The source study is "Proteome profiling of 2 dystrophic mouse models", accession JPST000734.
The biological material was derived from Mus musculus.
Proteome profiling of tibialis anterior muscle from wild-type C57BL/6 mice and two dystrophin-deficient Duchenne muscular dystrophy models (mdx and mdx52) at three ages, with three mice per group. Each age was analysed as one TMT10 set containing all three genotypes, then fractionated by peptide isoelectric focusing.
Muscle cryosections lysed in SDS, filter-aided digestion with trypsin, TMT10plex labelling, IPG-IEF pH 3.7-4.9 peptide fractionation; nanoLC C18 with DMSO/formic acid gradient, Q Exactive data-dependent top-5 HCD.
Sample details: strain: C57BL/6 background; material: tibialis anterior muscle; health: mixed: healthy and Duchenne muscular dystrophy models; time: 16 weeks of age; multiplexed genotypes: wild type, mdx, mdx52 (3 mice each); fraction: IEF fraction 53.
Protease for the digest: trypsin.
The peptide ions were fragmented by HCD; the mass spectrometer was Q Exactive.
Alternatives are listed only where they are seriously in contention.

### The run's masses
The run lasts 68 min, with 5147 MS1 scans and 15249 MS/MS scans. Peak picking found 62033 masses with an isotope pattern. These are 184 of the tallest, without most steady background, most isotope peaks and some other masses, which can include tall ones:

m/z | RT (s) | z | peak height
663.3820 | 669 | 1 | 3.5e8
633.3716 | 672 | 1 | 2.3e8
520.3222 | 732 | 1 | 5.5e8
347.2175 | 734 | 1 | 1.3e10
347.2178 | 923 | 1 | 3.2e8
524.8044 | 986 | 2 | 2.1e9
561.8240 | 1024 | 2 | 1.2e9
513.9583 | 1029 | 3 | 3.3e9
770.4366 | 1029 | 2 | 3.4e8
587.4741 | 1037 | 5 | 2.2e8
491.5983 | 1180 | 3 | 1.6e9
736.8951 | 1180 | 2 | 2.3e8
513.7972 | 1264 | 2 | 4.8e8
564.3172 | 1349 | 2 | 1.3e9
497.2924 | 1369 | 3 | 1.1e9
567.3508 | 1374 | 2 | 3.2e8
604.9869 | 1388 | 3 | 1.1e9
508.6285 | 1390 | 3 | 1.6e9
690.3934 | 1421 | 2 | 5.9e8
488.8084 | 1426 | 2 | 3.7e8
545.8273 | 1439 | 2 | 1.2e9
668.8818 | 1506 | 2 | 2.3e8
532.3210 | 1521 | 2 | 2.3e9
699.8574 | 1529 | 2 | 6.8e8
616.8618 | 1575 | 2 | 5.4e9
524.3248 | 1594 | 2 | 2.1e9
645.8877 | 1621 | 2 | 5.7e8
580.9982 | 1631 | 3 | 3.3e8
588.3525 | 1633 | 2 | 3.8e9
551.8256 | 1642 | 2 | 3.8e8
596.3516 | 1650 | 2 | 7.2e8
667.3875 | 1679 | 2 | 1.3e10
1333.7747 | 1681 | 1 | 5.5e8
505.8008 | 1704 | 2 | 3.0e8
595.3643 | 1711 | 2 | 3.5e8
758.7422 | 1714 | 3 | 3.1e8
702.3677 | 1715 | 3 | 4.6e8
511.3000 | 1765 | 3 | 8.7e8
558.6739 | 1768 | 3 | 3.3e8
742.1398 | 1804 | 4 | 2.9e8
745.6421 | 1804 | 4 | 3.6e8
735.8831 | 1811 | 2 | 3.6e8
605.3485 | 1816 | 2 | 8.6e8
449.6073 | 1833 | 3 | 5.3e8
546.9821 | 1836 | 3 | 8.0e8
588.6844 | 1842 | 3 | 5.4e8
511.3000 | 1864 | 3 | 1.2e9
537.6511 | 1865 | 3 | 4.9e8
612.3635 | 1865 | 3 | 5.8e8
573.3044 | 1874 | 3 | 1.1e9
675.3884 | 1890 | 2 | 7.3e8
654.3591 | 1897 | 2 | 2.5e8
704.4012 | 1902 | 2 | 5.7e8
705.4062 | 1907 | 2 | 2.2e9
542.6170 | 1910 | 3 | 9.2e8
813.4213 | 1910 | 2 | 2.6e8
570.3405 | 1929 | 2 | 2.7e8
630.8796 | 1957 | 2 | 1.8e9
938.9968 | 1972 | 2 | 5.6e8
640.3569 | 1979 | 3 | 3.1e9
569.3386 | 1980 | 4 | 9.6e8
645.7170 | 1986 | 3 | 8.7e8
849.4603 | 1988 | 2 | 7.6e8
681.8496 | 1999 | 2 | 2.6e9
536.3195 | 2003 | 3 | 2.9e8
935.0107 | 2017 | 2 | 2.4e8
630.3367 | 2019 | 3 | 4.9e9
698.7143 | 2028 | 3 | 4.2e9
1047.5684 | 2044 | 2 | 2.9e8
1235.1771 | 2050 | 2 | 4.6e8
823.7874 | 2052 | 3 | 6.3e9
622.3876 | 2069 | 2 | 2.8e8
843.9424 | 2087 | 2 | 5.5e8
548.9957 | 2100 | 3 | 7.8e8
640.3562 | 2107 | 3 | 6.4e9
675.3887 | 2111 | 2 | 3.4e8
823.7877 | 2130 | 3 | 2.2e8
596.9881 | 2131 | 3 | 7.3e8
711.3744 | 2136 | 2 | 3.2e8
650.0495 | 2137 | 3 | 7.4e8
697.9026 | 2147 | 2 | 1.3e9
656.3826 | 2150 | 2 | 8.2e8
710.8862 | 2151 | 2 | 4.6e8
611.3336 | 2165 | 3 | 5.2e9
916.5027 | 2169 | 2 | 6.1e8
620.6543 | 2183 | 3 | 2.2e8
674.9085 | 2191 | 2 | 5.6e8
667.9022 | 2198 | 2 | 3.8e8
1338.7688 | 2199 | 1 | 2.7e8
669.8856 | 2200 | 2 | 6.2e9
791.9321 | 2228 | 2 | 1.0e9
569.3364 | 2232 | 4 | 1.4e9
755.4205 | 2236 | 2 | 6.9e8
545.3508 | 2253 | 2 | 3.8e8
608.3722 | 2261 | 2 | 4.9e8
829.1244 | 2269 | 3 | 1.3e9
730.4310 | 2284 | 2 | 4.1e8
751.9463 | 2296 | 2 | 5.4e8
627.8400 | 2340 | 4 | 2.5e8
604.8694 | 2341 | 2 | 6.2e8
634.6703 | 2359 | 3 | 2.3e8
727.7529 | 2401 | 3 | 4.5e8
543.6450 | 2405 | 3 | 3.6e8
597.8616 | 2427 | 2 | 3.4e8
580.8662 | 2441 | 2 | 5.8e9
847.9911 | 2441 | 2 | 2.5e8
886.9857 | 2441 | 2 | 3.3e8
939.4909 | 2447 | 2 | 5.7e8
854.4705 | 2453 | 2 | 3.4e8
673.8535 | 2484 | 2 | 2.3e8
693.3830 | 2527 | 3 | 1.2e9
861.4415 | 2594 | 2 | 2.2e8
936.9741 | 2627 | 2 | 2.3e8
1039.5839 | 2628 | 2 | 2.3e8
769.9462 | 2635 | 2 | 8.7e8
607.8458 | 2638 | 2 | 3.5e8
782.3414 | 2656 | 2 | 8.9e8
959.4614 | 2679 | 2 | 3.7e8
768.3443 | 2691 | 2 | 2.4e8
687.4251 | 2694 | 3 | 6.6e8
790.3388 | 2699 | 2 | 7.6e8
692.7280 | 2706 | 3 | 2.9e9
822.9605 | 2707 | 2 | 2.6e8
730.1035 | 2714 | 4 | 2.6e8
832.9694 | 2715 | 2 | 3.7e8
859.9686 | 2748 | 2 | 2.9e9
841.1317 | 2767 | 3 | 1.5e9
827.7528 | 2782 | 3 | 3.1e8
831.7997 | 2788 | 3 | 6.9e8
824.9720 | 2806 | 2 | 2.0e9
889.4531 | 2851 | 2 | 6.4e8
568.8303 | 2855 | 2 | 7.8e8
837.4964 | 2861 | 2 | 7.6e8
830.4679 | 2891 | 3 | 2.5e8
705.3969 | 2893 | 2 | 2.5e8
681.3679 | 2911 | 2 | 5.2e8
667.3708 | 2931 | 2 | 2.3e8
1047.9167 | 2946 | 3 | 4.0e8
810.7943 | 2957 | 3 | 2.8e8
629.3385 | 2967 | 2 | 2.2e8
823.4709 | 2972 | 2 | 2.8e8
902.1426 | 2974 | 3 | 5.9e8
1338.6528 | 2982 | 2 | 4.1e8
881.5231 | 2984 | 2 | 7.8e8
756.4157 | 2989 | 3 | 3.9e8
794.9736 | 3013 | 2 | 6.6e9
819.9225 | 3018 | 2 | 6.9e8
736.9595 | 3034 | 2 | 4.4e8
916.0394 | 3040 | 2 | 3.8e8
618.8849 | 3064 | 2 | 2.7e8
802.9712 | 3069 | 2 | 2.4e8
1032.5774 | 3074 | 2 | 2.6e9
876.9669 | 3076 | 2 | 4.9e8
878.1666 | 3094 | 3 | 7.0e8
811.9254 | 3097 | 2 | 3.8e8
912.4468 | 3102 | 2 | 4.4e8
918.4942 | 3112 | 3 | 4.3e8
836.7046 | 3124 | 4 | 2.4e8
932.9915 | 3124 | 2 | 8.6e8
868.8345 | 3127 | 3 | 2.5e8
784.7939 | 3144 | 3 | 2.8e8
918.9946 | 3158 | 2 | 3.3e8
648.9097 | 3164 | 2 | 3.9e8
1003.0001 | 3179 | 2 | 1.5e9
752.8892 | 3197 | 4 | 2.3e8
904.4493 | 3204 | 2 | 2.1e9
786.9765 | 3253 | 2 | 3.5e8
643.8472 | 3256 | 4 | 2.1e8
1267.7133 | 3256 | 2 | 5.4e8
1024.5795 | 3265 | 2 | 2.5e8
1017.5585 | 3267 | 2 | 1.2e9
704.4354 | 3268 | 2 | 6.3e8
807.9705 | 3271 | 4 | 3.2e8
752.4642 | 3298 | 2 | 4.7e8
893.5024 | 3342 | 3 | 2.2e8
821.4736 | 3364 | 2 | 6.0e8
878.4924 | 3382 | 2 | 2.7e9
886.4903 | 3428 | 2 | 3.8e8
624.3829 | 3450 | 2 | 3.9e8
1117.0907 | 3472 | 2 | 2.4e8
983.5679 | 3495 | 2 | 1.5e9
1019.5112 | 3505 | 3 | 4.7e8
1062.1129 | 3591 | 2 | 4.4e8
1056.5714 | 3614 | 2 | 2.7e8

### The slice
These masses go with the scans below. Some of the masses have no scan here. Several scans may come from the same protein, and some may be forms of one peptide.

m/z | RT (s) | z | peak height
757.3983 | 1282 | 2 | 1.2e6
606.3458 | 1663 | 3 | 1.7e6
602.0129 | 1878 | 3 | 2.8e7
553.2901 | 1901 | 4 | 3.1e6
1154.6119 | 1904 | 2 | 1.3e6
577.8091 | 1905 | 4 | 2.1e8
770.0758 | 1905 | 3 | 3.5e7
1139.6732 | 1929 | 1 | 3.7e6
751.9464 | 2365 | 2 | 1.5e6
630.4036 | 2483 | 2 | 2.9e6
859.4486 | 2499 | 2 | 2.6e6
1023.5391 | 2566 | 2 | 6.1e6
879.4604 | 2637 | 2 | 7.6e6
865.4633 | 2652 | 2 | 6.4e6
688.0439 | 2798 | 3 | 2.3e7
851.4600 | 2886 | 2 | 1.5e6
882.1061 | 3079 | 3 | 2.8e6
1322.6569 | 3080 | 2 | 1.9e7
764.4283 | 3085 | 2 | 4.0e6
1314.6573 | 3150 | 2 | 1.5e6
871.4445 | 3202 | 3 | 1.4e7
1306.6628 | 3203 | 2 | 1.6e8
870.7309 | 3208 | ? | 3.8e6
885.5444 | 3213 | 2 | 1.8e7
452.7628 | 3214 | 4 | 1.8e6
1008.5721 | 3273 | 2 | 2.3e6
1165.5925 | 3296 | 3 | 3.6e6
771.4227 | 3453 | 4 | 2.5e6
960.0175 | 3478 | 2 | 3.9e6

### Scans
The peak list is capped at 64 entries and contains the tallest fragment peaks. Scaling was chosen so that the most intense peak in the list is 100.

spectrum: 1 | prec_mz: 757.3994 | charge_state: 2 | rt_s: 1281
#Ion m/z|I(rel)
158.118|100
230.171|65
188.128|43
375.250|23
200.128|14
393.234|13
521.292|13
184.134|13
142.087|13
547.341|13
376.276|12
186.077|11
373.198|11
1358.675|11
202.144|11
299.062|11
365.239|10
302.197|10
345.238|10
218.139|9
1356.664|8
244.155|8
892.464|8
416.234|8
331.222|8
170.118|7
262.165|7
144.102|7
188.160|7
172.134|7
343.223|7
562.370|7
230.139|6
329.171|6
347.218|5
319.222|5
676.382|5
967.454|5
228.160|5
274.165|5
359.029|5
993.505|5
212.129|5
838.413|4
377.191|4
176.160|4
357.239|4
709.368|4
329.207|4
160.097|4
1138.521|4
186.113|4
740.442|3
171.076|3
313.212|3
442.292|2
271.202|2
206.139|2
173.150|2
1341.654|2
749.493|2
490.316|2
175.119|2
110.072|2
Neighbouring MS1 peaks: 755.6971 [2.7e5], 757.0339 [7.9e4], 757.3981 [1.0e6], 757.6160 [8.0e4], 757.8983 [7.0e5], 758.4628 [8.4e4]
Hits:
1. [+229.1629]-YQTSEEGNK[+229.1629], probability 99%
From: Ankyrin repeat domain-containing protein 27 (Ankrd27, Q3UMR0)
Annotation: cleaved tag at 230.171, a(1) at 365.239, y(1) at 376.276, b(1) at 393.234, y(2) at 490.316, b(2) at 521.292, y(3) at 547.341, y(4) at 676.382, b(4) at 709.368, b(5) at 838.413, y(6) at 892.464, b(6) at 967.454, y(7) at 993.505, b(8) at 1138.521

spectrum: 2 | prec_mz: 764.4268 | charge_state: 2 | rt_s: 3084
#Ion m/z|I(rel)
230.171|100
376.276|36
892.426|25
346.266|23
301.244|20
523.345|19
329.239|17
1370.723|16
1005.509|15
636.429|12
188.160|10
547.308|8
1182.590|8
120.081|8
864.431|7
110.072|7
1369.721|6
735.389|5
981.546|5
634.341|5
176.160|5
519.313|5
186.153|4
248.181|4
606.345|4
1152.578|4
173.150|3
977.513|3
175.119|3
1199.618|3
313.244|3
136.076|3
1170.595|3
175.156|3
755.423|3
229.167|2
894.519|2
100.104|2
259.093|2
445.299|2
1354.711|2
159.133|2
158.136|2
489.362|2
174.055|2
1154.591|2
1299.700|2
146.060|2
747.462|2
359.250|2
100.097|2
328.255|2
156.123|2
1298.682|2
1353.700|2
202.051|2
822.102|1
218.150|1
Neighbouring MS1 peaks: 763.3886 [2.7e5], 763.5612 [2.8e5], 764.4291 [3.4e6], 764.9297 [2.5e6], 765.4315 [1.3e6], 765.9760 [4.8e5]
Hits:
1. [+229.1629]-VW[+31.9898]SEELFK[+229.1629], probability 90%
From: 1-phosphatidylinositol 4,5-bisphosphate phosphodiesterase beta-3 (Plcb3, P51432)
Annotation: imm. F at 120.081, cleaved tag at 230.171, internal EE at 259.093, a(1) at 301.244, b(1) at 329.239, y(1)-NH3 at 359.250, y(1) at 376.276, a(2) at 519.313, y(2) at 523.345, b(2) at 547.308, a(3) at 606.345, b(3) at 634.341, y(3) at 636.429, y(4)-H2O at 747.462, prec-H2O++ at 755.423, a(5) at 864.431, b(5) at 892.426, y(5) at 894.519, a(6) at 977.513, y(6) at 981.546, b(6) at 1005.509, b(7) at 1152.578, y(7)-NH3 at 1182.590, y(7) at 1199.618

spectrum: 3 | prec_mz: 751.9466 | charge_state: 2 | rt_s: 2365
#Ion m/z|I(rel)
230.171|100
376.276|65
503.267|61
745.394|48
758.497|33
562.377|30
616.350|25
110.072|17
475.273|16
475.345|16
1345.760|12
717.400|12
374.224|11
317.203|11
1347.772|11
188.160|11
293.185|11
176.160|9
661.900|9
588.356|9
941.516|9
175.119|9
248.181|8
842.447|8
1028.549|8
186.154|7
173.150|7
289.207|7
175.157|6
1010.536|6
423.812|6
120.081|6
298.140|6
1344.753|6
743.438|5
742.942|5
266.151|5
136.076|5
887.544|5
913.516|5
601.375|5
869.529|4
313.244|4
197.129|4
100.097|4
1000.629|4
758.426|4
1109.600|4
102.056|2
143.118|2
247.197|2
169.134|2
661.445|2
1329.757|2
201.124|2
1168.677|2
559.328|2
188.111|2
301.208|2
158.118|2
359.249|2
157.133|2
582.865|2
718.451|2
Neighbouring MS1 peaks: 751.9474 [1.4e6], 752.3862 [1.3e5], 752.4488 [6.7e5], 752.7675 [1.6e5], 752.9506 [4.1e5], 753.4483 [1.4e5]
Hits:
1. [+229.1629]-SGEIEPVSVK[+229.1629], probability 99%
From: 10 kDa heat shock protein, mitochondrial (Hspe1, Q64433)
Annotation: imm. E at 102.056, internal PV-CO at 169.134, internal PV at 197.129, cleaved tag at 230.171, a(1) at 289.207, b(1) at 317.203, y(1)-NH3 at 359.249, b(2) at 374.224, y(1) at 376.276, a(3) at 475.273, y(2) at 475.345, b(3) at 503.267, y(3) at 562.377, a(4) at 588.356, b(4) at 616.350, y(4) at 661.445, a(5) at 717.400, prec-H2O++ at 742.942, prec-NH3++ at 743.438, b(5) at 745.394, y(5) at 758.497, b(6) at 842.447, y(6)-H2O at 869.529, y(6) at 887.544, a(7) at 913.516, b(7) at 941.516, y(7) at 1000.629, b(8)-H2O at 1010.536, b(8) at 1028.549, b(9)-H2O at 1109.600, y(9)-H2O at 1168.677

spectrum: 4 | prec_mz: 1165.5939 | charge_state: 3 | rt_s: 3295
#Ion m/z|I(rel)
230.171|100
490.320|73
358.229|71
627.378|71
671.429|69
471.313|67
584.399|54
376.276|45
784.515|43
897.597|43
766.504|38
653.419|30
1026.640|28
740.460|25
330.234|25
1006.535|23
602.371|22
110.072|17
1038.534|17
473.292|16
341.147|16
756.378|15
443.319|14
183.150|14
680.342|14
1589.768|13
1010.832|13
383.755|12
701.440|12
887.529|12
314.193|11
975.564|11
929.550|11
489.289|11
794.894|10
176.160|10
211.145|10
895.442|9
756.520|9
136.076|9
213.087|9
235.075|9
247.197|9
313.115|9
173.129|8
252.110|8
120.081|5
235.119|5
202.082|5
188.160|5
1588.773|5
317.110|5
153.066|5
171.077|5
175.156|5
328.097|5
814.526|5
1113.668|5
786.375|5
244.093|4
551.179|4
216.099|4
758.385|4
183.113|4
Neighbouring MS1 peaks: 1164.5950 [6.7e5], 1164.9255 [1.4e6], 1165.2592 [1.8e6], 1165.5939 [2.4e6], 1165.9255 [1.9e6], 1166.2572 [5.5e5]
Hits:
1. [+229.1629]-QIISILESM[+15.9949]SNDTNLPDQC[+57.0215]NSFLHNK[+229.1629] with an M+2 precursor, probability 98%
From: Mitogen-activated protein kinase kinase kinase 20 (Map3k20, Q9ESL4)
Annotation: imm. H at 110.072, imm. F at 120.081, internal LP-CO at 183.150, internal SN at 202.082, internal LP at 211.145, internal PD at 213.087, internal TN at 216.099, cleaved tag at 230.171, internal SM[+15.9949] at 235.075, internal DQ at 244.093, internal HN at 252.110, y(3)++ at 314.193, internal SND at 317.110, a(1) at 330.234, internal PDQ at 341.147, b(1) at 358.229, y(1) at 376.276, a(2) at 443.319, b(2) at 471.313, y(2)-NH3 at 473.292, y(2) at 490.320, b(3) at 584.399, y(3) at 627.378, b(4)-H2O at 653.419, b(4) at 671.429, y(9)-NH3++ at 680.342, y(4) at 740.460, a(5) at 756.520, b(5)-H2O at 766.504, b(5) at 784.515, y(11)-NH3++ at 786.375, y(11)++ at 794.894, y(5) at 887.529, b(6) at 897.597, b(7) at 1026.640, b(8) at 1113.668, y(11) at 1588.773, y(11) isotope at 1589.768

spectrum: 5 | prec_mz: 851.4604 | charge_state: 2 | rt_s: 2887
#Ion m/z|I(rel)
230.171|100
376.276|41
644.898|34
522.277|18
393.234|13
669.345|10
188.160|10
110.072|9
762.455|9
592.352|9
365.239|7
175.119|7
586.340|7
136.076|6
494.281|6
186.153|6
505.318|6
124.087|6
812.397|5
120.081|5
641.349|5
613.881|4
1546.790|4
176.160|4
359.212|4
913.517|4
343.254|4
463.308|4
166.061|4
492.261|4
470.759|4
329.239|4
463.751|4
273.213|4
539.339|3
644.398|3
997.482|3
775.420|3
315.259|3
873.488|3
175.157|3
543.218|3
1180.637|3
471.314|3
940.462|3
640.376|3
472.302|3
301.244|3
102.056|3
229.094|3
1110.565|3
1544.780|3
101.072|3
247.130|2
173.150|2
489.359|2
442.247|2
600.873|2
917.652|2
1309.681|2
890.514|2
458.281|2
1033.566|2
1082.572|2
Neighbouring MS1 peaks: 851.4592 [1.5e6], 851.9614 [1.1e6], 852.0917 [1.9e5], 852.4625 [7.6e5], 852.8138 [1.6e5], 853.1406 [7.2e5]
Hits:
1. [+229.1629]-YEFE[+14.0157]QGLSEK[+229.1629], probability 90%
From: MICOS complex subunit Mic60 (Immt, Q8CAQ8)
Annotation: imm. Q at 101.072, imm. E at 102.056, imm. F at 120.081, imm. Y at 136.076, cleaved tag at 230.171, a(1) at 365.239, y(1) at 376.276, b(1) at 393.234, a(2) at 494.281, y(2) at 505.318, b(2) at 522.277, y(3) at 592.352, a(3) at 641.349, b(3) at 669.345, y(5) at 762.455, b(4) at 812.397, y(6)-NH3 at 873.488, y(6) at 890.514, b(5) at 940.462, b(6) at 997.482, y(7) at 1033.566, a(7) at 1082.572, b(7) at 1110.565, y(8) at 1180.637, y(9) at 1309.681

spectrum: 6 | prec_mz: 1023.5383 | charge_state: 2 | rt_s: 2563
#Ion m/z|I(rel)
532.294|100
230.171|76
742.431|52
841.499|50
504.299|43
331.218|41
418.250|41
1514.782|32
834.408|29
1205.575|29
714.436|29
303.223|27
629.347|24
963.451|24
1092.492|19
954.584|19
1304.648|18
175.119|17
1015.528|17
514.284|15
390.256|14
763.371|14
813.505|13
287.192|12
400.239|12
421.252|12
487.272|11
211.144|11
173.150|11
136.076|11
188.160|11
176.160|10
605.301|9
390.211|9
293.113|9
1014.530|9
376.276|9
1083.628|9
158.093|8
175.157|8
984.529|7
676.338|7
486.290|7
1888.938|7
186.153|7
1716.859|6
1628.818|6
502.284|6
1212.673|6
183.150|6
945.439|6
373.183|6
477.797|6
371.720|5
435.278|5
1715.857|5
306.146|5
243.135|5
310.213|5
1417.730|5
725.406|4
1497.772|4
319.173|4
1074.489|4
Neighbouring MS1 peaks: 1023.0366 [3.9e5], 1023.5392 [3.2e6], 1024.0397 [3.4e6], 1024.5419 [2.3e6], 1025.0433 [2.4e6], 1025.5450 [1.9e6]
Hits:
1. [+229.1629]-TSNPLVLEEASASQAGSR, probability 99%
From: ATP-binding cassette sub-family F member 3 (Abcf3, Q8K268)
Annotation: y(1)-NH3 at 158.093, y(1) at 175.119, internal PL-CO at 183.150, internal PL at 211.144, cleaved tag at 230.171, internal LE at 243.135, a(1) at 303.223, internal PLV at 310.213, y(3) at 319.173, b(1) at 331.218, y(4)-NH3 at 373.183, y(4) at 390.211, a(2) at 390.256, b(2)-H2O at 400.239, b(2) at 418.250, a(3) at 504.299, b(3)-H2O at 514.284, b(3) at 532.294, y(6) at 605.301, b(4) at 629.347, y(7) at 676.338, a(5) at 714.436, b(5)-NH3 at 725.406, b(5) at 742.431, y(8) at 763.371, a(6) at 813.505, y(9) at 834.408, b(6) at 841.499, y(10)-H2O at 945.439, b(7) at 954.584, y(10) at 963.451, prec-H2O++ at 1014.530, y(11)-H2O at 1074.489, b(8) at 1083.628, y(11) at 1092.492, y(12) at 1205.575, b(9) at 1212.673, y(13) at 1304.648, y(14) at 1417.730, y(15) at 1514.782, y(16) at 1628.818, y(17) at 1715.857, y(17) isotope at 1716.859

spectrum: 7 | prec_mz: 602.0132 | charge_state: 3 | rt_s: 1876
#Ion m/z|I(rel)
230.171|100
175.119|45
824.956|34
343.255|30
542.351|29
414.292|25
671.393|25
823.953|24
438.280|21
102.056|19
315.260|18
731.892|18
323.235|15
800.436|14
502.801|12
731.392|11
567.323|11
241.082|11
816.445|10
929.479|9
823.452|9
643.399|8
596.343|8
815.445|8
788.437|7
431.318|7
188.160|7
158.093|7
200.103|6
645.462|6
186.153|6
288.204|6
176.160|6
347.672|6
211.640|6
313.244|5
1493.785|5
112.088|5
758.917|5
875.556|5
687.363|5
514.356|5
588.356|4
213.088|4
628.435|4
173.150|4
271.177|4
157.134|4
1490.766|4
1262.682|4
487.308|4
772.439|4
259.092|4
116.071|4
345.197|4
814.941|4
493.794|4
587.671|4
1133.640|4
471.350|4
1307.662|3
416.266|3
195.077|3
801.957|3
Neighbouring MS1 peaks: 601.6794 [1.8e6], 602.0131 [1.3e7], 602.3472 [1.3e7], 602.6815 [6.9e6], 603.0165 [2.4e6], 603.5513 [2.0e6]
Hits:
1. [+229.1629]-LAQEEETEK[+229.1629]LR, probability 99%
From: Ankyrin repeat domain-containing protein 2 (Ankrd2, Q9WV06)
Annotation: imm. E at 102.056, imm. R-NH3 at 112.088, y(1)-NH3 at 158.093, y(1) at 175.119, internal AQ at 200.103, cleaved tag at 230.171, internal EE-H2O at 241.082, internal EE at 259.092, y(2)-NH3 at 271.177, y(2) at 288.204, a(1) at 315.260, y(3)++ at 323.235, b(1) at 343.255, b(2) at 414.292, y(5)++ at 438.280, internal K[+229.1629]L at 471.350, internal EK[+229.1629] at 487.308, y(6)-H2O++ at 493.794, y(6)++ at 502.801, a(3) at 514.356, b(3) at 542.351, y(7)++ at 567.323, internal TEK[+229.1629] at 588.356, prec-NH3+++ at 596.343, y(3)-NH3 at 628.435, a(4) at 643.399, y(3) at 645.462, b(4) at 671.393, y(9)-NH3++ at 687.363, y(10)++ at 731.392, y(10)++ isotope at 731.892, b(9)++ at 758.917, a(5) at 772.439, b(5) at 800.436, y(5) at 875.556, b(6) at 929.479, y(7) at 1133.640, y(8) at 1262.682

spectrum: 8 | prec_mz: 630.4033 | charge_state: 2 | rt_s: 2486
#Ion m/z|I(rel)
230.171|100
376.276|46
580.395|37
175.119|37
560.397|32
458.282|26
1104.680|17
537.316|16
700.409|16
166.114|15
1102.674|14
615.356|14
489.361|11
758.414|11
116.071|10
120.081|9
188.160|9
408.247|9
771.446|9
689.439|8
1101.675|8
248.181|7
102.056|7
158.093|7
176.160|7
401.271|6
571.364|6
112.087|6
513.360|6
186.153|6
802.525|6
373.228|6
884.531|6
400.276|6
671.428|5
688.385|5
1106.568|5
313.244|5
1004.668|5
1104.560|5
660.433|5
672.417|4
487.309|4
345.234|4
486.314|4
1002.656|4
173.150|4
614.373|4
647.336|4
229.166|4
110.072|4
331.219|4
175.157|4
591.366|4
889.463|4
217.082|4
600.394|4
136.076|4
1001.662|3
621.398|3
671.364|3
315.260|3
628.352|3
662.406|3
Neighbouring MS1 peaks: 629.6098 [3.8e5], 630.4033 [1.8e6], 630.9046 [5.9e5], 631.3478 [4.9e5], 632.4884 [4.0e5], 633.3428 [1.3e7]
Hits:
1. [+229.1629]-EVLEALK[+229.1629], probability 45%
2. [+229.1629]-ELVEALK[+229.1629], probability 30%
Annotation, assuming the first: imm. E at 102.056, cleaved tag at 230.171, a(1) at 331.219, y(1) at 376.276, b(2) at 458.282, y(2) at 489.361, y(3) at 560.397, b(3) at 571.364, prec-H2O++ at 621.398, y(4)-H2O at 671.428, y(4)-NH3 at 672.417, y(4) at 689.439, b(4) at 700.409, b(5) at 771.446, y(5) at 802.525, b(6) at 884.531

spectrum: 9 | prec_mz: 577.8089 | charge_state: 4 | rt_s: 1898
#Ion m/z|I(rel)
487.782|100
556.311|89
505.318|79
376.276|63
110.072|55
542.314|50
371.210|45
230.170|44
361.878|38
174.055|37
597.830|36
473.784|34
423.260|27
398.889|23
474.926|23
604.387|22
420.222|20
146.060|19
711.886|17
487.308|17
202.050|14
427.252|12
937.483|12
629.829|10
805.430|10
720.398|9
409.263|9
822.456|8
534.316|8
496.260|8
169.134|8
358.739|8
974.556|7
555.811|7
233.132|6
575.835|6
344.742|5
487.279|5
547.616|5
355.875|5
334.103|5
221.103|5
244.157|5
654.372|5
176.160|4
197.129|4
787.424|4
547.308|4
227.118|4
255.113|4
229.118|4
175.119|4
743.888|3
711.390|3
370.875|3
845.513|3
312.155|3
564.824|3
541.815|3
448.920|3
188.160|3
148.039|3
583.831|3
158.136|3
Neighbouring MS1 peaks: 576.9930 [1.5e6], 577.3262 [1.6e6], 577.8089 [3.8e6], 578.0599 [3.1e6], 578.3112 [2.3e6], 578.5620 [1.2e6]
Hits:
1. [+229.1629]-K[+229.1629]EEEHM[+15.9949]IDW[+31.9898]VEK[+229.1629], probability 90%
From: ATP synthase peripheral stalk subunit b, mitochondrial (Atp5pb, Q9CQQ7)
Annotation: imm. H at 110.072, internal ID at 229.118, cleaved tag at 230.170, y(2)-H2O++ at 244.157, internal DW[+31.9898] at 334.103, b(2)++ at 358.739, b(5)+++ at 371.210, y(1) at 376.276, b(6)+++ at 420.222, b(3)++ at 423.260, y(2)-H2O at 487.308, b(4)++ at 487.782, b(8)+++ at 496.260, y(2) at 505.318, b(5)-H2O++ at 547.308, b(5)++ at 556.311, y(3) at 604.387, b(6)++ at 629.829, b(8)++ at 743.888, y(4)-NH3 at 805.430, y(4) at 822.456, b(3) at 845.513, y(5) at 937.483, b(4) at 974.556

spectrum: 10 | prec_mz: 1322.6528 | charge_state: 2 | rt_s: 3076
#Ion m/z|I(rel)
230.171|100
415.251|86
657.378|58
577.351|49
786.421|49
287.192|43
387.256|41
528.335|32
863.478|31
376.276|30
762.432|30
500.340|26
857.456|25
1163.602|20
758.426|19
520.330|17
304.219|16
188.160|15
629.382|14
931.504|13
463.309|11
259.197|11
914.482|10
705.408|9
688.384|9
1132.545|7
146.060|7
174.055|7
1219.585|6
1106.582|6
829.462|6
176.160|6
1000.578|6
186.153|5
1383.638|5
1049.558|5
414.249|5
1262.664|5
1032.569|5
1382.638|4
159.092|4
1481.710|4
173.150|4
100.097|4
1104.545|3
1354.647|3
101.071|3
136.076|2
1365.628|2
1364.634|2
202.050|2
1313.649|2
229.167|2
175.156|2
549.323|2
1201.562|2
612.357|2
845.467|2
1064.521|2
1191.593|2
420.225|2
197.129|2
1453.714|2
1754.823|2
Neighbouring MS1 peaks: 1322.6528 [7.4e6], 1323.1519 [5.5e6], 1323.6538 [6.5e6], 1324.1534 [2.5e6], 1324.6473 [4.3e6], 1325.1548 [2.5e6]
Hits:
1. [+229.1629]-GQIEEAGW[+31.9898]SYVGGWTGQGGSK[+229.1629], probability 90%
From: ATP-dependent 6-phosphofructokinase, muscle type (Pfkm, P47857)
Annotation: imm. Q at 101.071, imm. Y at 136.076, imm. W at 159.092, cleaved tag at 230.171, a(1) at 259.197, b(1) at 287.192, y(1) at 376.276, a(2) at 387.256, b(2) at 415.251, y(2) at 463.309, a(3) at 500.340, y(3) at 520.330, b(3) at 528.335, y(4) at 577.351, a(4) at 629.382, b(4) at 657.378, y(5)-NH3 at 688.384, y(5) at 705.408, a(5) at 758.426, y(6) at 762.432, b(5) at 786.421, a(6) at 829.462, y(7)-H2O at 845.467, b(6) at 857.456, y(7) at 863.478, b(7) at 914.482, y(8) at 1049.558, y(9) at 1106.582, b(8) at 1132.545, y(10) at 1163.602, a(9) at 1191.593, b(9)-H2O at 1201.562, b(9) at 1219.585, y(11) at 1262.664, prec-H2O++ at 1313.649, a(10) at 1354.647, b(10)-H2O at 1364.634, b(10)-NH3 at 1365.628, b(10) at 1382.638, b(10) isotope at 1383.638, a(11) at 1453.714, b(11) at 1481.710

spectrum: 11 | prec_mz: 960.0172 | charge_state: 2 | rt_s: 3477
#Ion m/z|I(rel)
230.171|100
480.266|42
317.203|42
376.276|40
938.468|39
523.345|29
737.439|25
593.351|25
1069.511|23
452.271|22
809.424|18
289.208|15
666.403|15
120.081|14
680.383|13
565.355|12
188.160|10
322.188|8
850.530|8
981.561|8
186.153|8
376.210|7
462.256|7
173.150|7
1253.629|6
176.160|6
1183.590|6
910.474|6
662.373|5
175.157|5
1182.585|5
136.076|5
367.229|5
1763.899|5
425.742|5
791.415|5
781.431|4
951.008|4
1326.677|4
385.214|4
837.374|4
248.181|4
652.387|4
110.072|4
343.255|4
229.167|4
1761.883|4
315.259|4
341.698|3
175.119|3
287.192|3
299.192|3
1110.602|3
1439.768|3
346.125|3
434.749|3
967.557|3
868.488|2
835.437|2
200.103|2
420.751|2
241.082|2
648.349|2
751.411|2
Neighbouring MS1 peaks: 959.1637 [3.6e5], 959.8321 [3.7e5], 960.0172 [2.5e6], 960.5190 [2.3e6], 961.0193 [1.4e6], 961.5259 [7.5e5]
Hits:
1. [+229.1629]-SYLSEEMIAE[+14.0157]FK[+229.1629], probability 90%
From: Troponin C, skeletal muscle (Tnnc2, P20801)
Annotation: imm. F at 120.081, imm. Y at 136.076, cleaved tag at 230.171, a(1) at 289.208, b(1) at 317.203, internal SEE at 346.125, y(1) at 376.276, a(2) at 452.271, b(2)-H2O at 462.256, b(2) at 480.266, y(2) at 523.345, a(3) at 565.355, b(3) at 593.351, a(4) at 652.387, b(4)-H2O at 662.373, y(3) at 666.403, b(4) at 680.383, y(4) at 737.439, a(5) at 781.431, b(5)-H2O at 791.415, b(5) at 809.424, y(5) at 850.530, a(6) at 910.474, b(6) at 938.468, prec-H2O++ at 951.008, y(6) at 981.561, b(7) at 1069.511, y(7) at 1110.602, b(8) at 1182.585, b(8) isotope at 1183.590, b(9) at 1253.629, y(9) at 1326.677, y(10) at 1439.768

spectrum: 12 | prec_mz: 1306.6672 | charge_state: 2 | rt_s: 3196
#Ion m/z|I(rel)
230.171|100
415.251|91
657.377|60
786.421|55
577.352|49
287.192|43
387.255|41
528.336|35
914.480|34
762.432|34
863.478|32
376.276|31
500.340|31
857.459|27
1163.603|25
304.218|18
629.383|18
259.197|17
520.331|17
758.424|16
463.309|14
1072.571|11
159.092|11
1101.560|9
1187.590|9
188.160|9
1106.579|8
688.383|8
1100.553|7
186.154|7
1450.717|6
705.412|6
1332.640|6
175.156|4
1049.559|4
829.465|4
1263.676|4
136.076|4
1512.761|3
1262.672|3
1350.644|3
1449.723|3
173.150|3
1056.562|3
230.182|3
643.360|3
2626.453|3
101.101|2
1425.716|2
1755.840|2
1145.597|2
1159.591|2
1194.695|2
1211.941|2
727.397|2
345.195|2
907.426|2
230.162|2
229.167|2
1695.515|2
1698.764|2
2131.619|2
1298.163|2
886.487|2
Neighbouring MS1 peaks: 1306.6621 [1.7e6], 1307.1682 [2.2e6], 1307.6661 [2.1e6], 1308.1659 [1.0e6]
Against scan 10, this peptide measures about 31.97 Da lighter. Shared peaks include that scan's y(4), y(5), y(6), y(7), y(8), y(9), y(10) and y(11). Moved by the same mass: that scan's b(8) to 1100.553, b(9) to 1187.590, b(10) to 1350.644, b(11) to 1449.723.
Hits:
1. [+229.1629]-GQIEEAGWSYVGGWTGQGGSK[+229.1629], probability 99%
From: ATP-dependent 6-phosphofructokinase, muscle type (Pfkm, P47857)
Annotation: imm. Y at 136.076, imm. W at 159.092, cleaved tag at 230.171, a(1) at 259.197, b(1) at 287.192, y(1) at 376.276, a(2) at 387.255, b(2) at 415.251, y(2) at 463.309, a(3) at 500.340, y(3) at 520.331, b(3) at 528.336, y(4) at 577.352, a(4) at 629.383, b(4) at 657.377, y(5)-NH3 at 688.383, y(5) at 705.412, a(5) at 758.424, y(6) at 762.432, b(5) at 786.421, a(6) at 829.465, b(6) at 857.459, y(7) at 863.478, a(7) at 886.487, b(7) at 914.480, y(8) at 1049.559, a(8) at 1072.571, b(8) at 1100.553, b(8) isotope at 1101.560, y(9) at 1106.579, y(10)-H2O at 1145.597, a(9) at 1159.591, y(10) at 1163.603, b(9) at 1187.590, y(11) at 1262.672, y(11) isotope at 1263.676, b(10)-H2O at 1332.640, b(10) at 1350.644, b(11) at 1449.723, y(13) at 1512.761

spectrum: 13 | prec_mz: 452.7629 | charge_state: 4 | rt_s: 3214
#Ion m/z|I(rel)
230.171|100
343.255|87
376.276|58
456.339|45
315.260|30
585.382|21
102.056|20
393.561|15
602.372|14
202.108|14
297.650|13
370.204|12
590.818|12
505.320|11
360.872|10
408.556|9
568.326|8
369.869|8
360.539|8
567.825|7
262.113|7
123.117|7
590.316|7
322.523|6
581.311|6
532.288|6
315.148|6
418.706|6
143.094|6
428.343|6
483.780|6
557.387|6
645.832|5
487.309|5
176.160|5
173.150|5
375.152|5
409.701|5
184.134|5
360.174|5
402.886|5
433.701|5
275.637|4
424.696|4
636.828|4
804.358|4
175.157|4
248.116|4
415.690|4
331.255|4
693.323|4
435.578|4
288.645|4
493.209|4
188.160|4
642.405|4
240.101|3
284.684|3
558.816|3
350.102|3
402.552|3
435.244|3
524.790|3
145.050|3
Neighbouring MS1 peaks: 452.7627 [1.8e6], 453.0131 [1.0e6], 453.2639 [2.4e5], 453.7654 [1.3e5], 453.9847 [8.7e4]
Hits: no confident match

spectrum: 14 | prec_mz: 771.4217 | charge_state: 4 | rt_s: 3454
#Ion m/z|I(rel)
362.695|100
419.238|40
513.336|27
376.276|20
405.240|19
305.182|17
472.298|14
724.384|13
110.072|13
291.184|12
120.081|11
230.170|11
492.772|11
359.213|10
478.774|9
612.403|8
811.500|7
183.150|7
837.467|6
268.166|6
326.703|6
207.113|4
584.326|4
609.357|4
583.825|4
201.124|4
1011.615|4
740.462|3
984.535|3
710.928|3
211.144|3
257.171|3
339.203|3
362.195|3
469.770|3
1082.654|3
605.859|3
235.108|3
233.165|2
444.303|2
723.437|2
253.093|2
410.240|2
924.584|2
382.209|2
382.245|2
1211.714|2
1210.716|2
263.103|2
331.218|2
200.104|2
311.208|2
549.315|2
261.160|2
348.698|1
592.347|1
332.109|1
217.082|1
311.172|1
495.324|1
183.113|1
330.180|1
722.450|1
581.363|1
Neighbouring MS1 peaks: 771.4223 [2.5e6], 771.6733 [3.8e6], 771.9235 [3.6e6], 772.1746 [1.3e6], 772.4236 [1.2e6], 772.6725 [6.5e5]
Hits:
1. [+229.1629]-EIHDLFLSFDDTPLGAASLAQVHK[+229.1629], probability 99%
From: AarF domain-containing protein kinase 1 (Adck1, Q9D0L4)
Annotation: imm. H at 110.072, imm. F at 120.081, internal LS-H2O at 183.113, internal PL-CO at 183.150, internal AQ at 200.104, internal LS at 201.124, internal SF-CO at 207.113, internal PL at 211.144, internal DT at 217.082, cleaved tag at 230.170, internal LF-CO at 233.165, internal SF at 235.108, internal HD at 253.093, y(2)++ at 257.171, internal LF at 261.160, internal FD at 263.103, internal PLG at 268.166, b(3)++ at 305.182, a(1) at 331.218, internal DDT at 332.109, internal PLGA at 339.203, b(1) at 359.213, b(4)++ at 362.695, y(1) at 376.276, internal PLGAA at 410.240, b(5)++ at 419.238, a(2) at 444.303, b(2) at 472.298, b(6)++ at 492.772, y(2)-H2O at 495.324, y(2) at 513.336, b(7)++ at 549.315, a(3) at 581.363, b(8)-H2O++ at 583.825, b(8)-H2O++ isotope at 584.326, y(10)++ at 605.859, b(3) at 609.357, y(3) at 612.403, y(12)++ at 710.928, y(4)-H2O at 722.450, y(4)-NH3 at 723.437, b(4) at 724.384, y(4) at 740.462, y(5) at 811.500, b(5) at 837.467, y(6) at 924.584, b(6) at 984.535, y(7) at 1011.615, y(8) at 1082.654, y(10) at 1210.716, y(10) isotope at 1211.714

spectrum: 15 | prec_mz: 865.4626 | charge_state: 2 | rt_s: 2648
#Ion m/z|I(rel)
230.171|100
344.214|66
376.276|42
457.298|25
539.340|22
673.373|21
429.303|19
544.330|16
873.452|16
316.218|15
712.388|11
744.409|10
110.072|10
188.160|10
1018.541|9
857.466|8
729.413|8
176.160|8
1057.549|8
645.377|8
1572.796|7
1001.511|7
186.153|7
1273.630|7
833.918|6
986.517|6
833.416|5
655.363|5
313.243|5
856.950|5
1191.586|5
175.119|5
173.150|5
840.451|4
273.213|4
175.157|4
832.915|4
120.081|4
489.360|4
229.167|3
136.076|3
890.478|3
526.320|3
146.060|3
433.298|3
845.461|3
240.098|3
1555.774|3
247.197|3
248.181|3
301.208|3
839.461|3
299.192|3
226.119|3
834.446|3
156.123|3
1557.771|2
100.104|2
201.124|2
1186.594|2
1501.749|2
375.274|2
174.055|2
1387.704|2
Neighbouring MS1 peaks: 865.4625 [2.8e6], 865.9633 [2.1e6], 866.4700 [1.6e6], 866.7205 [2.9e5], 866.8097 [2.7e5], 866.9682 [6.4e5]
Hits:
1. [+229.1629]-NLSQAEEW[+3.9949]YK[+229.1629], probability 60%
2. [+229.1629]-NLQSAEEW[+3.9949]YK[+229.1629], probability 10%
Annotation, assuming the first: imm. Y at 136.076, internal LS at 201.124, cleaved tag at 230.171, a(1) at 316.218, b(1) at 344.214, y(1) at 376.276, a(2) at 429.303, b(2) at 457.298, b(3)-H2O at 526.320, y(2) at 539.340, b(3) at 544.330, b(4)-NH3 at 655.363, y(3)-NH3 at 712.388, y(3) at 729.413, y(4)-H2O at 840.451, prec-NH3++ at 856.950, b(7) at 1001.511, y(7) at 1186.594, b(8) at 1191.586, y(8) at 1273.630

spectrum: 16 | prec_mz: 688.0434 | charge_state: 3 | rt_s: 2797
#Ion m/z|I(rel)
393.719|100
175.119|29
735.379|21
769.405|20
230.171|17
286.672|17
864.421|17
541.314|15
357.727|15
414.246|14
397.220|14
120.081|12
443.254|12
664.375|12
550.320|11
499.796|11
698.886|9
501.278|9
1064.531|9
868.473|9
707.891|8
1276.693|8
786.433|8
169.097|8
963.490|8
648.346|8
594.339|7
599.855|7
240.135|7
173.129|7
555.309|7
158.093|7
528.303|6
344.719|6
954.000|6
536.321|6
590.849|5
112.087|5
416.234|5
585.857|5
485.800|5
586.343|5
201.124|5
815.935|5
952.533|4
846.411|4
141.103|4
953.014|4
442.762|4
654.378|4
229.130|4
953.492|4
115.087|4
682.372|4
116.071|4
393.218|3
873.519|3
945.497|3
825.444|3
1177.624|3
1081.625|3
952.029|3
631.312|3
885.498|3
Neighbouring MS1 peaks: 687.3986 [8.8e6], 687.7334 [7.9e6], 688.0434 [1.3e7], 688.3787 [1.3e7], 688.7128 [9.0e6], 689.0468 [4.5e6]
Hits:
1. [+229.1629]-GERVDVLTVESFSPAAR, probability 99%
From: Kelch-like protein 31 (Klhl31, Q8BWA5)
Annotation: imm. R-NH3 at 112.087, imm. F at 120.081, internal PA-CO at 141.103, y(1)-NH3 at 158.093, internal PA at 169.097, internal TV-CO at 173.129, y(1) at 175.119, internal TV at 201.124, y(2)-NH3 at 229.130, cleaved tag at 230.171, internal PAA at 240.135, b(3)++ at 286.672, b(5)++ at 393.719, y(4)-NH3 at 397.220, y(4) at 414.246, b(2) at 416.234, b(6)++ at 443.254, b(7)++ at 499.796, y(5) at 501.278, b(8)-H2O++ at 541.314, b(8)++ at 550.320, b(3)-NH3 at 555.309, b(9)-H2O++ at 590.849, b(9)++ at 599.855, y(6) at 648.346, b(4)-NH3 at 654.378, b(10)++ at 664.375, prec-NH3+++ at 682.372, b(11)-H2O++ at 698.886, b(11)++ at 707.891, y(7) at 735.379, b(5)-NH3 at 769.405, b(5) at 786.433, b(13)-H2O++ at 815.935, y(8)-H2O at 846.411, y(8) at 864.421, b(6)-NH3 at 868.473, b(6) at 885.498, y(9) at 963.490, y(10) at 1064.531, b(8)-H2O at 1081.625, y(11) at 1177.624, y(12) at 1276.693

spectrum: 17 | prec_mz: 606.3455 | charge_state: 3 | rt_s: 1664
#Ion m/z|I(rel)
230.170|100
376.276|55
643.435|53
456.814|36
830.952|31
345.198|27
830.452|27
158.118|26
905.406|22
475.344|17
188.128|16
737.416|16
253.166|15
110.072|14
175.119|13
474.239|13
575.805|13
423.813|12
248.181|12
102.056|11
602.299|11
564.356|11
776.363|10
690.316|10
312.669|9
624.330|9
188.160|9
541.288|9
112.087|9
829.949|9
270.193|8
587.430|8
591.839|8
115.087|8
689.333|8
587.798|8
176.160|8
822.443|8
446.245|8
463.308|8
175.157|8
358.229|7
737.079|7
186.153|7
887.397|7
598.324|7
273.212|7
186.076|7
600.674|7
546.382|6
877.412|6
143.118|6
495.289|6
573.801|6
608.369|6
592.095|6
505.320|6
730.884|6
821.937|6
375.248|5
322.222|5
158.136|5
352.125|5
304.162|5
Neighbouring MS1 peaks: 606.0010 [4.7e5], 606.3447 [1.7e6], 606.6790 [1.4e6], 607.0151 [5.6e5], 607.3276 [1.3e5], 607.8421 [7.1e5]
Hits:
1. [+229.1629]-DEQSSELRPAVK[+229.1629], probability 99%
From: Myelin protein P0 (Mpz, A0A5F8MPM4)
Annotation: imm. E at 102.056, imm. R-NH3 at 112.087, cleaved tag at 230.170, y(4)++ at 322.222, b(1) at 345.198, y(1) at 376.276, a(2) at 446.245, y(6)++ at 456.814, b(2) at 474.239, y(2) at 475.344, y(3) at 546.382, b(8)++ at 587.798, prec-NH3+++ at 600.674, b(3) at 602.299, y(9)++ at 608.369, y(4) at 643.435, b(4) at 689.333, b(5) at 776.363, a(6) at 877.412, b(6)-H2O at 887.397, b(6) at 905.406

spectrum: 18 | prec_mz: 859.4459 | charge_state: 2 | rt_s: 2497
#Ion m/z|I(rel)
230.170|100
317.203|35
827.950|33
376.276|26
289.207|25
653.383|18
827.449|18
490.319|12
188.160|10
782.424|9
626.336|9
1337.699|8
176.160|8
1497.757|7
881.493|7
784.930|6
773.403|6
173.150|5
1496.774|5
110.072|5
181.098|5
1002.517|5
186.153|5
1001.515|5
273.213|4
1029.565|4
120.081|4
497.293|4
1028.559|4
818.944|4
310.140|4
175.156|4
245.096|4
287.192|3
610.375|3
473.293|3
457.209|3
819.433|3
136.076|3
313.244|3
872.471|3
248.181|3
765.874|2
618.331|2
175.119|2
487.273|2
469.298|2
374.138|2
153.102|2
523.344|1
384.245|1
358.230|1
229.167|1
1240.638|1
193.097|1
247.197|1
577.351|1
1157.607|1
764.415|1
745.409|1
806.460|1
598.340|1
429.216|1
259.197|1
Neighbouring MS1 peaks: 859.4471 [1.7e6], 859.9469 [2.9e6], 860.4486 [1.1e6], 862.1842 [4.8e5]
Hits:
1. [+229.1629]-SPM[+15.9949]EFVEYNK[+229.1629], probability 99%
From: 1-phosphatidylinositol 4,5-bisphosphate phosphodiesterase beta-3 (Plcb3, P51432)
Annotation: imm. F at 120.081, imm. Y at 136.076, cleaved tag at 230.170, a(1) at 289.207, b(1) at 317.203, internal PM[+15.9949]E at 374.138, y(1) at 376.276, y(2)-NH3 at 473.293, y(2) at 490.319, b(3)-CH4SO at 497.293, b(4)-CH4SO at 626.336, y(3) at 653.383, y(4)-H2O at 764.415, b(5)-CH4SO at 773.403, y(4) at 782.424, prec-CH4SO++ at 827.449, prec-CH4SO++ isotope at 827.950, b(6)-CH4SO at 872.471, y(5) at 881.493, b(7)-CH4SO at 1001.515, b(7)-CH4SO isotope at 1002.517, y(6) at 1028.559, y(6) isotope at 1029.565, y(7) at 1157.607, y(8)-CH4SO at 1240.638, y(9)-CH4SO at 1337.699

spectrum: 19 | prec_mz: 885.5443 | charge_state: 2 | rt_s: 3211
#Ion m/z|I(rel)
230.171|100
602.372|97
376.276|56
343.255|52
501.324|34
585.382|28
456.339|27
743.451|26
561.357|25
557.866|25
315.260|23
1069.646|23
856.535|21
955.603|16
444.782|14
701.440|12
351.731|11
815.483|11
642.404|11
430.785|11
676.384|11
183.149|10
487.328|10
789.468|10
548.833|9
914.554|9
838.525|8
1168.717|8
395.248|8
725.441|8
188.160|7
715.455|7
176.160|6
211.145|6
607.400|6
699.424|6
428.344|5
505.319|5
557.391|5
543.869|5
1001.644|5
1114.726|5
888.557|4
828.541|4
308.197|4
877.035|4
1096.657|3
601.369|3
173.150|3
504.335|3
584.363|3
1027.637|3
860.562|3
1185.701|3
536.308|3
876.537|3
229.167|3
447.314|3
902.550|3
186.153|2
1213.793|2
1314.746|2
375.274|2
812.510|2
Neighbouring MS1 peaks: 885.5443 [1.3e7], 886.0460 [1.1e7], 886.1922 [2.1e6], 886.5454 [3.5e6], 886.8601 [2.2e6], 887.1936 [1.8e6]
Hits:
1. [+229.1629]-LLEGTIVNVPEK[+229.1629], probability 99%
From: ATP-dependent clpX-like chaperone, mitochondrial (Clpx, Q9JHS4)
Annotation: cleaved tag at 230.171, a(1) at 315.260, b(1) at 343.255, y(1) at 376.276, a(2) at 428.344, b(2) at 456.339, y(2) at 505.319, a(3) at 557.391, y(3)-H2O at 584.363, b(3) at 585.382, y(3) at 602.372, b(4) at 642.404, y(4) at 701.440, a(5) at 715.455, b(5)-H2O at 725.441, b(5) at 743.451, y(5) at 815.483, a(6) at 828.541, b(6)-H2O at 838.525, b(6) at 856.535, prec-H2O++ at 876.537, prec-NH3++ at 877.035, y(6) at 914.554, b(7) at 955.603, y(7) at 1027.637, b(8) at 1069.646, b(9) at 1168.717, y(9) at 1185.701, y(10) at 1314.746

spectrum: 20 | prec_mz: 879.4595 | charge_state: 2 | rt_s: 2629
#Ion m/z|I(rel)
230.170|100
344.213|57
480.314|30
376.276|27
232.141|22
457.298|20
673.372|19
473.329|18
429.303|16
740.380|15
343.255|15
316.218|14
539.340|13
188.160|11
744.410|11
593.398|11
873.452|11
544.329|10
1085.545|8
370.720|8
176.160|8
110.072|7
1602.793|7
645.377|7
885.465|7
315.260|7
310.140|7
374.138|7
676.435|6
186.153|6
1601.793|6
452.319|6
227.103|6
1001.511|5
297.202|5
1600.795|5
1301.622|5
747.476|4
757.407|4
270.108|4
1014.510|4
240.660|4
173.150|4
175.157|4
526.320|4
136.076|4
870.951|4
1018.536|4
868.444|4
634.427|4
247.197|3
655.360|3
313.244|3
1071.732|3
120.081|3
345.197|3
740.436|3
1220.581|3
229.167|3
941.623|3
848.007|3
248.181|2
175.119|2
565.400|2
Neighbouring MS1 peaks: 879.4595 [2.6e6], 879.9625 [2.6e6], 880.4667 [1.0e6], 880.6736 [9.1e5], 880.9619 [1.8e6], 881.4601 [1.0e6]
Hits:
1. [+229.1629]-NLQSAEEW[+31.9898]YK[+229.1629], probability 75%
2. [+229.1629]-NLSQAEEW[+31.9898]YK[+229.1629], probability 15%
From: Alpha-internexin (Ina, P46660), if the peptide is right
Annotation, assuming the first: imm. Y at 136.076, cleaved tag at 230.170, a(1) at 316.218, b(1) at 344.213, y(1) at 376.276, a(2) at 429.303, b(2) at 457.298, y(2) at 539.340, b(4)-NH3 at 655.360, y(3)-NH3 at 740.380, y(3) at 757.407, y(4)-H2O at 868.444, prec-NH3++ at 870.951, b(7) at 1001.511, y(8) at 1301.622

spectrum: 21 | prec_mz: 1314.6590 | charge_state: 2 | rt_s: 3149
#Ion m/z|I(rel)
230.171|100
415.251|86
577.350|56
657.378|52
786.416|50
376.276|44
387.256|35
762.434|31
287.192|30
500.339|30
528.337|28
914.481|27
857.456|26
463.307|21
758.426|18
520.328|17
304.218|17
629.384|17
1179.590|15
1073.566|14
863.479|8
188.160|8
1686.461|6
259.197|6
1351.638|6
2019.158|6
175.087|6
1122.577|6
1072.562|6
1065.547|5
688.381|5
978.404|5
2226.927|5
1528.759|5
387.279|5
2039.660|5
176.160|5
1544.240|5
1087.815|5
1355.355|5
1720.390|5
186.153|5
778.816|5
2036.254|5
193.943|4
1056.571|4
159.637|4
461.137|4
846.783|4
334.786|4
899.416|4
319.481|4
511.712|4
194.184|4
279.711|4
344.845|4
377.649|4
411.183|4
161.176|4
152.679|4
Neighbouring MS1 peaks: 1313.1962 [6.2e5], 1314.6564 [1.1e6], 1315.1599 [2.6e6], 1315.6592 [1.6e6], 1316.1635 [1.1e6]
Against scan 12, the neutral mass is about 15.98 Da heavier. Recurring here: scan 12's b(6), b(7), y(1), y(2), y(3), y(4), y(6) and y(7). Moved by the same mass: that scan's y(8) to 1065.547, y(9) to 1122.577, y(10) to 1179.590, y(13) to 1528.759.
Hits:
1. [+229.1629]-GQIEEAGWSYVGGW[+15.9949]TGQGGSK[+229.1629], probability 90%
From: ATP-dependent 6-phosphofructokinase, muscle type (Pfkm, P47857)
Annotation: cleaved tag at 230.171, a(1) at 259.197, b(1) at 287.192, y(1) at 376.276, a(2) at 387.256, b(2) at 415.251, y(2) at 463.307, a(3) at 500.339, y(3) at 520.328, b(3) at 528.337, y(4) at 577.350, a(4) at 629.384, b(4) at 657.378, y(5)-NH3 at 688.381, a(5) at 758.426, y(6) at 762.434, b(5) at 786.416, b(6) at 857.456, y(7) at 863.479, b(7) at 914.481, y(8) at 1065.547, y(9) at 1122.577, y(10) at 1179.590, y(13) at 1528.759

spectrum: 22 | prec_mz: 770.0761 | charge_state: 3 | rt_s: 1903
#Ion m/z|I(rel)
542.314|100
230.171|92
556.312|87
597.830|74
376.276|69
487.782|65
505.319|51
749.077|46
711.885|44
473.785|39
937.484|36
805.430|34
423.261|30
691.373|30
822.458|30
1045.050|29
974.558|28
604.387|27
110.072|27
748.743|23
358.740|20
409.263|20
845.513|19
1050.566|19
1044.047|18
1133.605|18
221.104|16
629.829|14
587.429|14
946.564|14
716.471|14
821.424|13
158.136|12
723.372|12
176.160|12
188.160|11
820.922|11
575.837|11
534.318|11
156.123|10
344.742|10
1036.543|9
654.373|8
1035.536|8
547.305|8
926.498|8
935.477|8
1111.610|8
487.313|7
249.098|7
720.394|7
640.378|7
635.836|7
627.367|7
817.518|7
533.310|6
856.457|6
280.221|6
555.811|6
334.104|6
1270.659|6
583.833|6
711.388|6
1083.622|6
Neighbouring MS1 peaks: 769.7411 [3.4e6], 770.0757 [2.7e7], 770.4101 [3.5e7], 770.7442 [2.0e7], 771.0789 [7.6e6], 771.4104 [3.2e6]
The same neutral mass as scan 9, at another charge and at about the same time. The peaks in common include scan 9's b(4)++, b(5)++, b(6)++, y(1), y(2), y(3), y(4) and y(5).
Hits:
1. [+229.1629]-K[+229.1629]EEEHM[+15.9949]IDW[+31.9898]VEK[+229.1629], probability 90%
From: ATP synthase peripheral stalk subunit b, mitochondrial (Atp5pb, Q9CQQ7)
Annotation: imm. H at 110.072, cleaved tag at 230.171, internal DW[+31.9898] at 334.104, b(2)++ at 358.740, y(1) at 376.276, b(3)++ at 423.261, y(2)-H2O at 487.313, b(4)++ at 487.782, y(2) at 505.319, b(5)-H2O++ at 547.305, b(5)++ at 556.312, b(1) at 587.429, y(3) at 604.387, b(6)++ at 629.829, b(2) at 716.471, prec-CH4SO+++ at 748.743, prec-CH4SO+++ isotope at 749.077, y(4)-NH3 at 805.430, a(3) at 817.518, y(4) at 822.458, b(3) at 845.513, y(5) at 937.484, a(4) at 946.564, b(4) at 974.558, y(6) at 1050.566, a(5) at 1083.622, b(5) at 1111.610, y(7)-CH4SO at 1133.605, y(8)-CH4SO at 1270.659

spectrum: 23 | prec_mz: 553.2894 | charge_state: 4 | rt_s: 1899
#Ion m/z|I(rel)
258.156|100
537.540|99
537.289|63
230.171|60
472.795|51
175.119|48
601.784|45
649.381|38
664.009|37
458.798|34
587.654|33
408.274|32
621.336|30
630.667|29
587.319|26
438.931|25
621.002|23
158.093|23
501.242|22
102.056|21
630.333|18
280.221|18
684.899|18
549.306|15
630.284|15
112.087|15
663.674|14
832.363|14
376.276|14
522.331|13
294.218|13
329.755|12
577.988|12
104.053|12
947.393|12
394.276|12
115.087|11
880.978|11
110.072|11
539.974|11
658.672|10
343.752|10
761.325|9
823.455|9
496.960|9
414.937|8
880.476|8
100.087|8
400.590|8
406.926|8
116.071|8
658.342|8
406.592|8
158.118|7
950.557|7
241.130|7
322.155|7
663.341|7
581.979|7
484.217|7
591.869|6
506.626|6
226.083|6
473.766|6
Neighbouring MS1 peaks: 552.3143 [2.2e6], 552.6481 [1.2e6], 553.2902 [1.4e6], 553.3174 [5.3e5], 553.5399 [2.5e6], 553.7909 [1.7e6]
Hits:
1. [+229.1629]-K[+229.1629]VEEVRDAMENEM[+15.9949]R, probability 98%
From: MICOS complex subunit Mic60 (Immt, Q8CAQ8)
Annotation: imm. E at 102.056, imm. M at 104.053, imm. R-NH3 at 112.087, y(1)-NH3 at 158.093, y(1) at 175.119, cleaved tag at 230.171, y(2)-CH4SO at 258.156, b(1)++ at 294.218, y(2) at 322.155, b(2)++ at 343.752, b(6)+++ at 400.590, b(3)++ at 408.274, b(7)+++ at 438.931, b(4)++ at 472.795, y(4)-CH4SO at 501.242, b(5)++ at 522.331, prec-CH4SO++++ at 537.289, prec-CH4SO++++ isotope at 537.540, b(10)+++ at 549.306, b(11)+++ at 587.319, b(11)+++ isotope at 587.654, b(6)-NH3++ at 591.869, y(5)-CH4SO at 630.284, b(12)+++ at 630.333, b(12)+++ isotope at 630.667, b(7)-NH3++ at 649.381, b(8)-NH3++ at 684.899, y(6)-CH4SO at 761.325, b(10)++ at 823.455, y(7)-CH4SO at 832.363, b(11)++ at 880.476, b(11)++ isotope at 880.978, y(8)-CH4SO at 947.393

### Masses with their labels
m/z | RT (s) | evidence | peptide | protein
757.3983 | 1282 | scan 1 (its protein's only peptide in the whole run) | [+229.1629]-YQTSEEGNK[+229.1629] | Ankrd27 (rests on one peptide)
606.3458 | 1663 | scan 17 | [+229.1629]-DEQSSELRPAVK[+229.1629] | Mpz
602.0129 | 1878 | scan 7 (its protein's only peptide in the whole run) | [+229.1629]-LAQEEETEK[+229.1629]LR | Ankrd2 (rests on one peptide)
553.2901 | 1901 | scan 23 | [+229.1629]-K[+229.1629]VEEVRDAMENEM[+15.9949]R | Immt
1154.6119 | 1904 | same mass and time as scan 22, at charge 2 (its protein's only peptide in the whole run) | [+229.1629]-K[+229.1629]EEEHM[+15.9949]IDW[+31.9898]VEK[+229.1629] | Atp5pb (rests on one peptide)
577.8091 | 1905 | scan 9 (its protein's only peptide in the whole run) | [+229.1629]-K[+229.1629]EEEHM[+15.9949]IDW[+31.9898]VEK[+229.1629] | Atp5pb (rests on one peptide)
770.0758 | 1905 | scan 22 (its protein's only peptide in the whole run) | [+229.1629]-K[+229.1629]EEEHM[+15.9949]IDW[+31.9898]VEK[+229.1629] | Atp5pb (rests on one peptide)
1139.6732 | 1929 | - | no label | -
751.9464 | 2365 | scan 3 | [+229.1629]-SGEIEPVSVK[+229.1629] | Hspe1
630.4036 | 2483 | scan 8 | [+229.1629]-EVLEALK[+229.1629] (only a guess) | -
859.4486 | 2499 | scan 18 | [+229.1629]-SPM[+15.9949]EFVEYNK[+229.1629] | Plcb3
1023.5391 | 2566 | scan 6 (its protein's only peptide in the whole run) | [+229.1629]-TSNPLVLEEASASQAGSR | Abcf3 (rests on one peptide)
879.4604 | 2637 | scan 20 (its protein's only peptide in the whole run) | [+229.1629]-NLQSAEEW[+31.9898]YK[+229.1629] (uncertain) | Ina, if the peptide is right (rests on one peptide)
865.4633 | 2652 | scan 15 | [+229.1629]-NLSQAEEW[+3.9949]YK[+229.1629] (uncertain) | -
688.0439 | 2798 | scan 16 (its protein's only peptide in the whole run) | [+229.1629]-GERVDVLTVESFSPAAR | Klhl31 (rests on one peptide)
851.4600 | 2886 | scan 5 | [+229.1629]-YEFE[+14.0157]QGLSEK[+229.1629] | Immt
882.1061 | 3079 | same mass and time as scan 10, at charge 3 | [+229.1629]-GQIEEAGW[+31.9898]SYVGGWTGQGGSK[+229.1629] | Pfkm
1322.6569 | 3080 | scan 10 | [+229.1629]-GQIEEAGW[+31.9898]SYVGGWTGQGGSK[+229.1629] | Pfkm
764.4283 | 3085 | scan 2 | [+229.1629]-VW[+31.9898]SEELFK[+229.1629] | Plcb3
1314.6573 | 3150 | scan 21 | [+229.1629]-GQIEEAGWSYVGGW[+15.9949]TGQGGSK[+229.1629] | Pfkm
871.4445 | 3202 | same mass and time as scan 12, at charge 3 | [+229.1629]-GQIEEAGWSYVGGWTGQGGSK[+229.1629] | Pfkm
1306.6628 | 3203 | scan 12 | [+229.1629]-GQIEEAGWSYVGGWTGQGGSK[+229.1629] | Pfkm
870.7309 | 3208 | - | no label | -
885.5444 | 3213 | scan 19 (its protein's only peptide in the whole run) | [+229.1629]-LLEGTIVNVPEK[+229.1629] | Clpx (rests on one peptide)
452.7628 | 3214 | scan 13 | no label | -
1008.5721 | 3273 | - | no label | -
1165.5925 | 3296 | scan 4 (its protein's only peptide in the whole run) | [+229.1629]-QIISILESM[+15.9949]SNDTNLPDQC[+57.0215]NSFLHNK[+229.1629] with an M+2 precursor | Map3k20 (rests on one peptide)
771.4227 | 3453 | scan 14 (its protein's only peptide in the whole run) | [+229.1629]-EIHDLFLSFDDTPLGAASLAQVHK[+229.1629] | Adck1 (rests on one peptide)
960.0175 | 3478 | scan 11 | [+229.1629]-SYLSEEMIAE[+14.0157]FK[+229.1629] | Tnnc2

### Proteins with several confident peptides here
- Scans 2 and 18: 2 peptides of 1-phosphatidylinositol 4,5-bisphosphate phosphodiesterase beta-3 (Plcb3, P51432). These scans cover residues 130-137 and 633-642 of its 1234 residues.
- Scans 5 and 23: 2 peptides of MICOS complex subunit Mic60 (Immt, Q8CAQ8). These scans cover residues 466-479 and 506-515 of its 757 residues.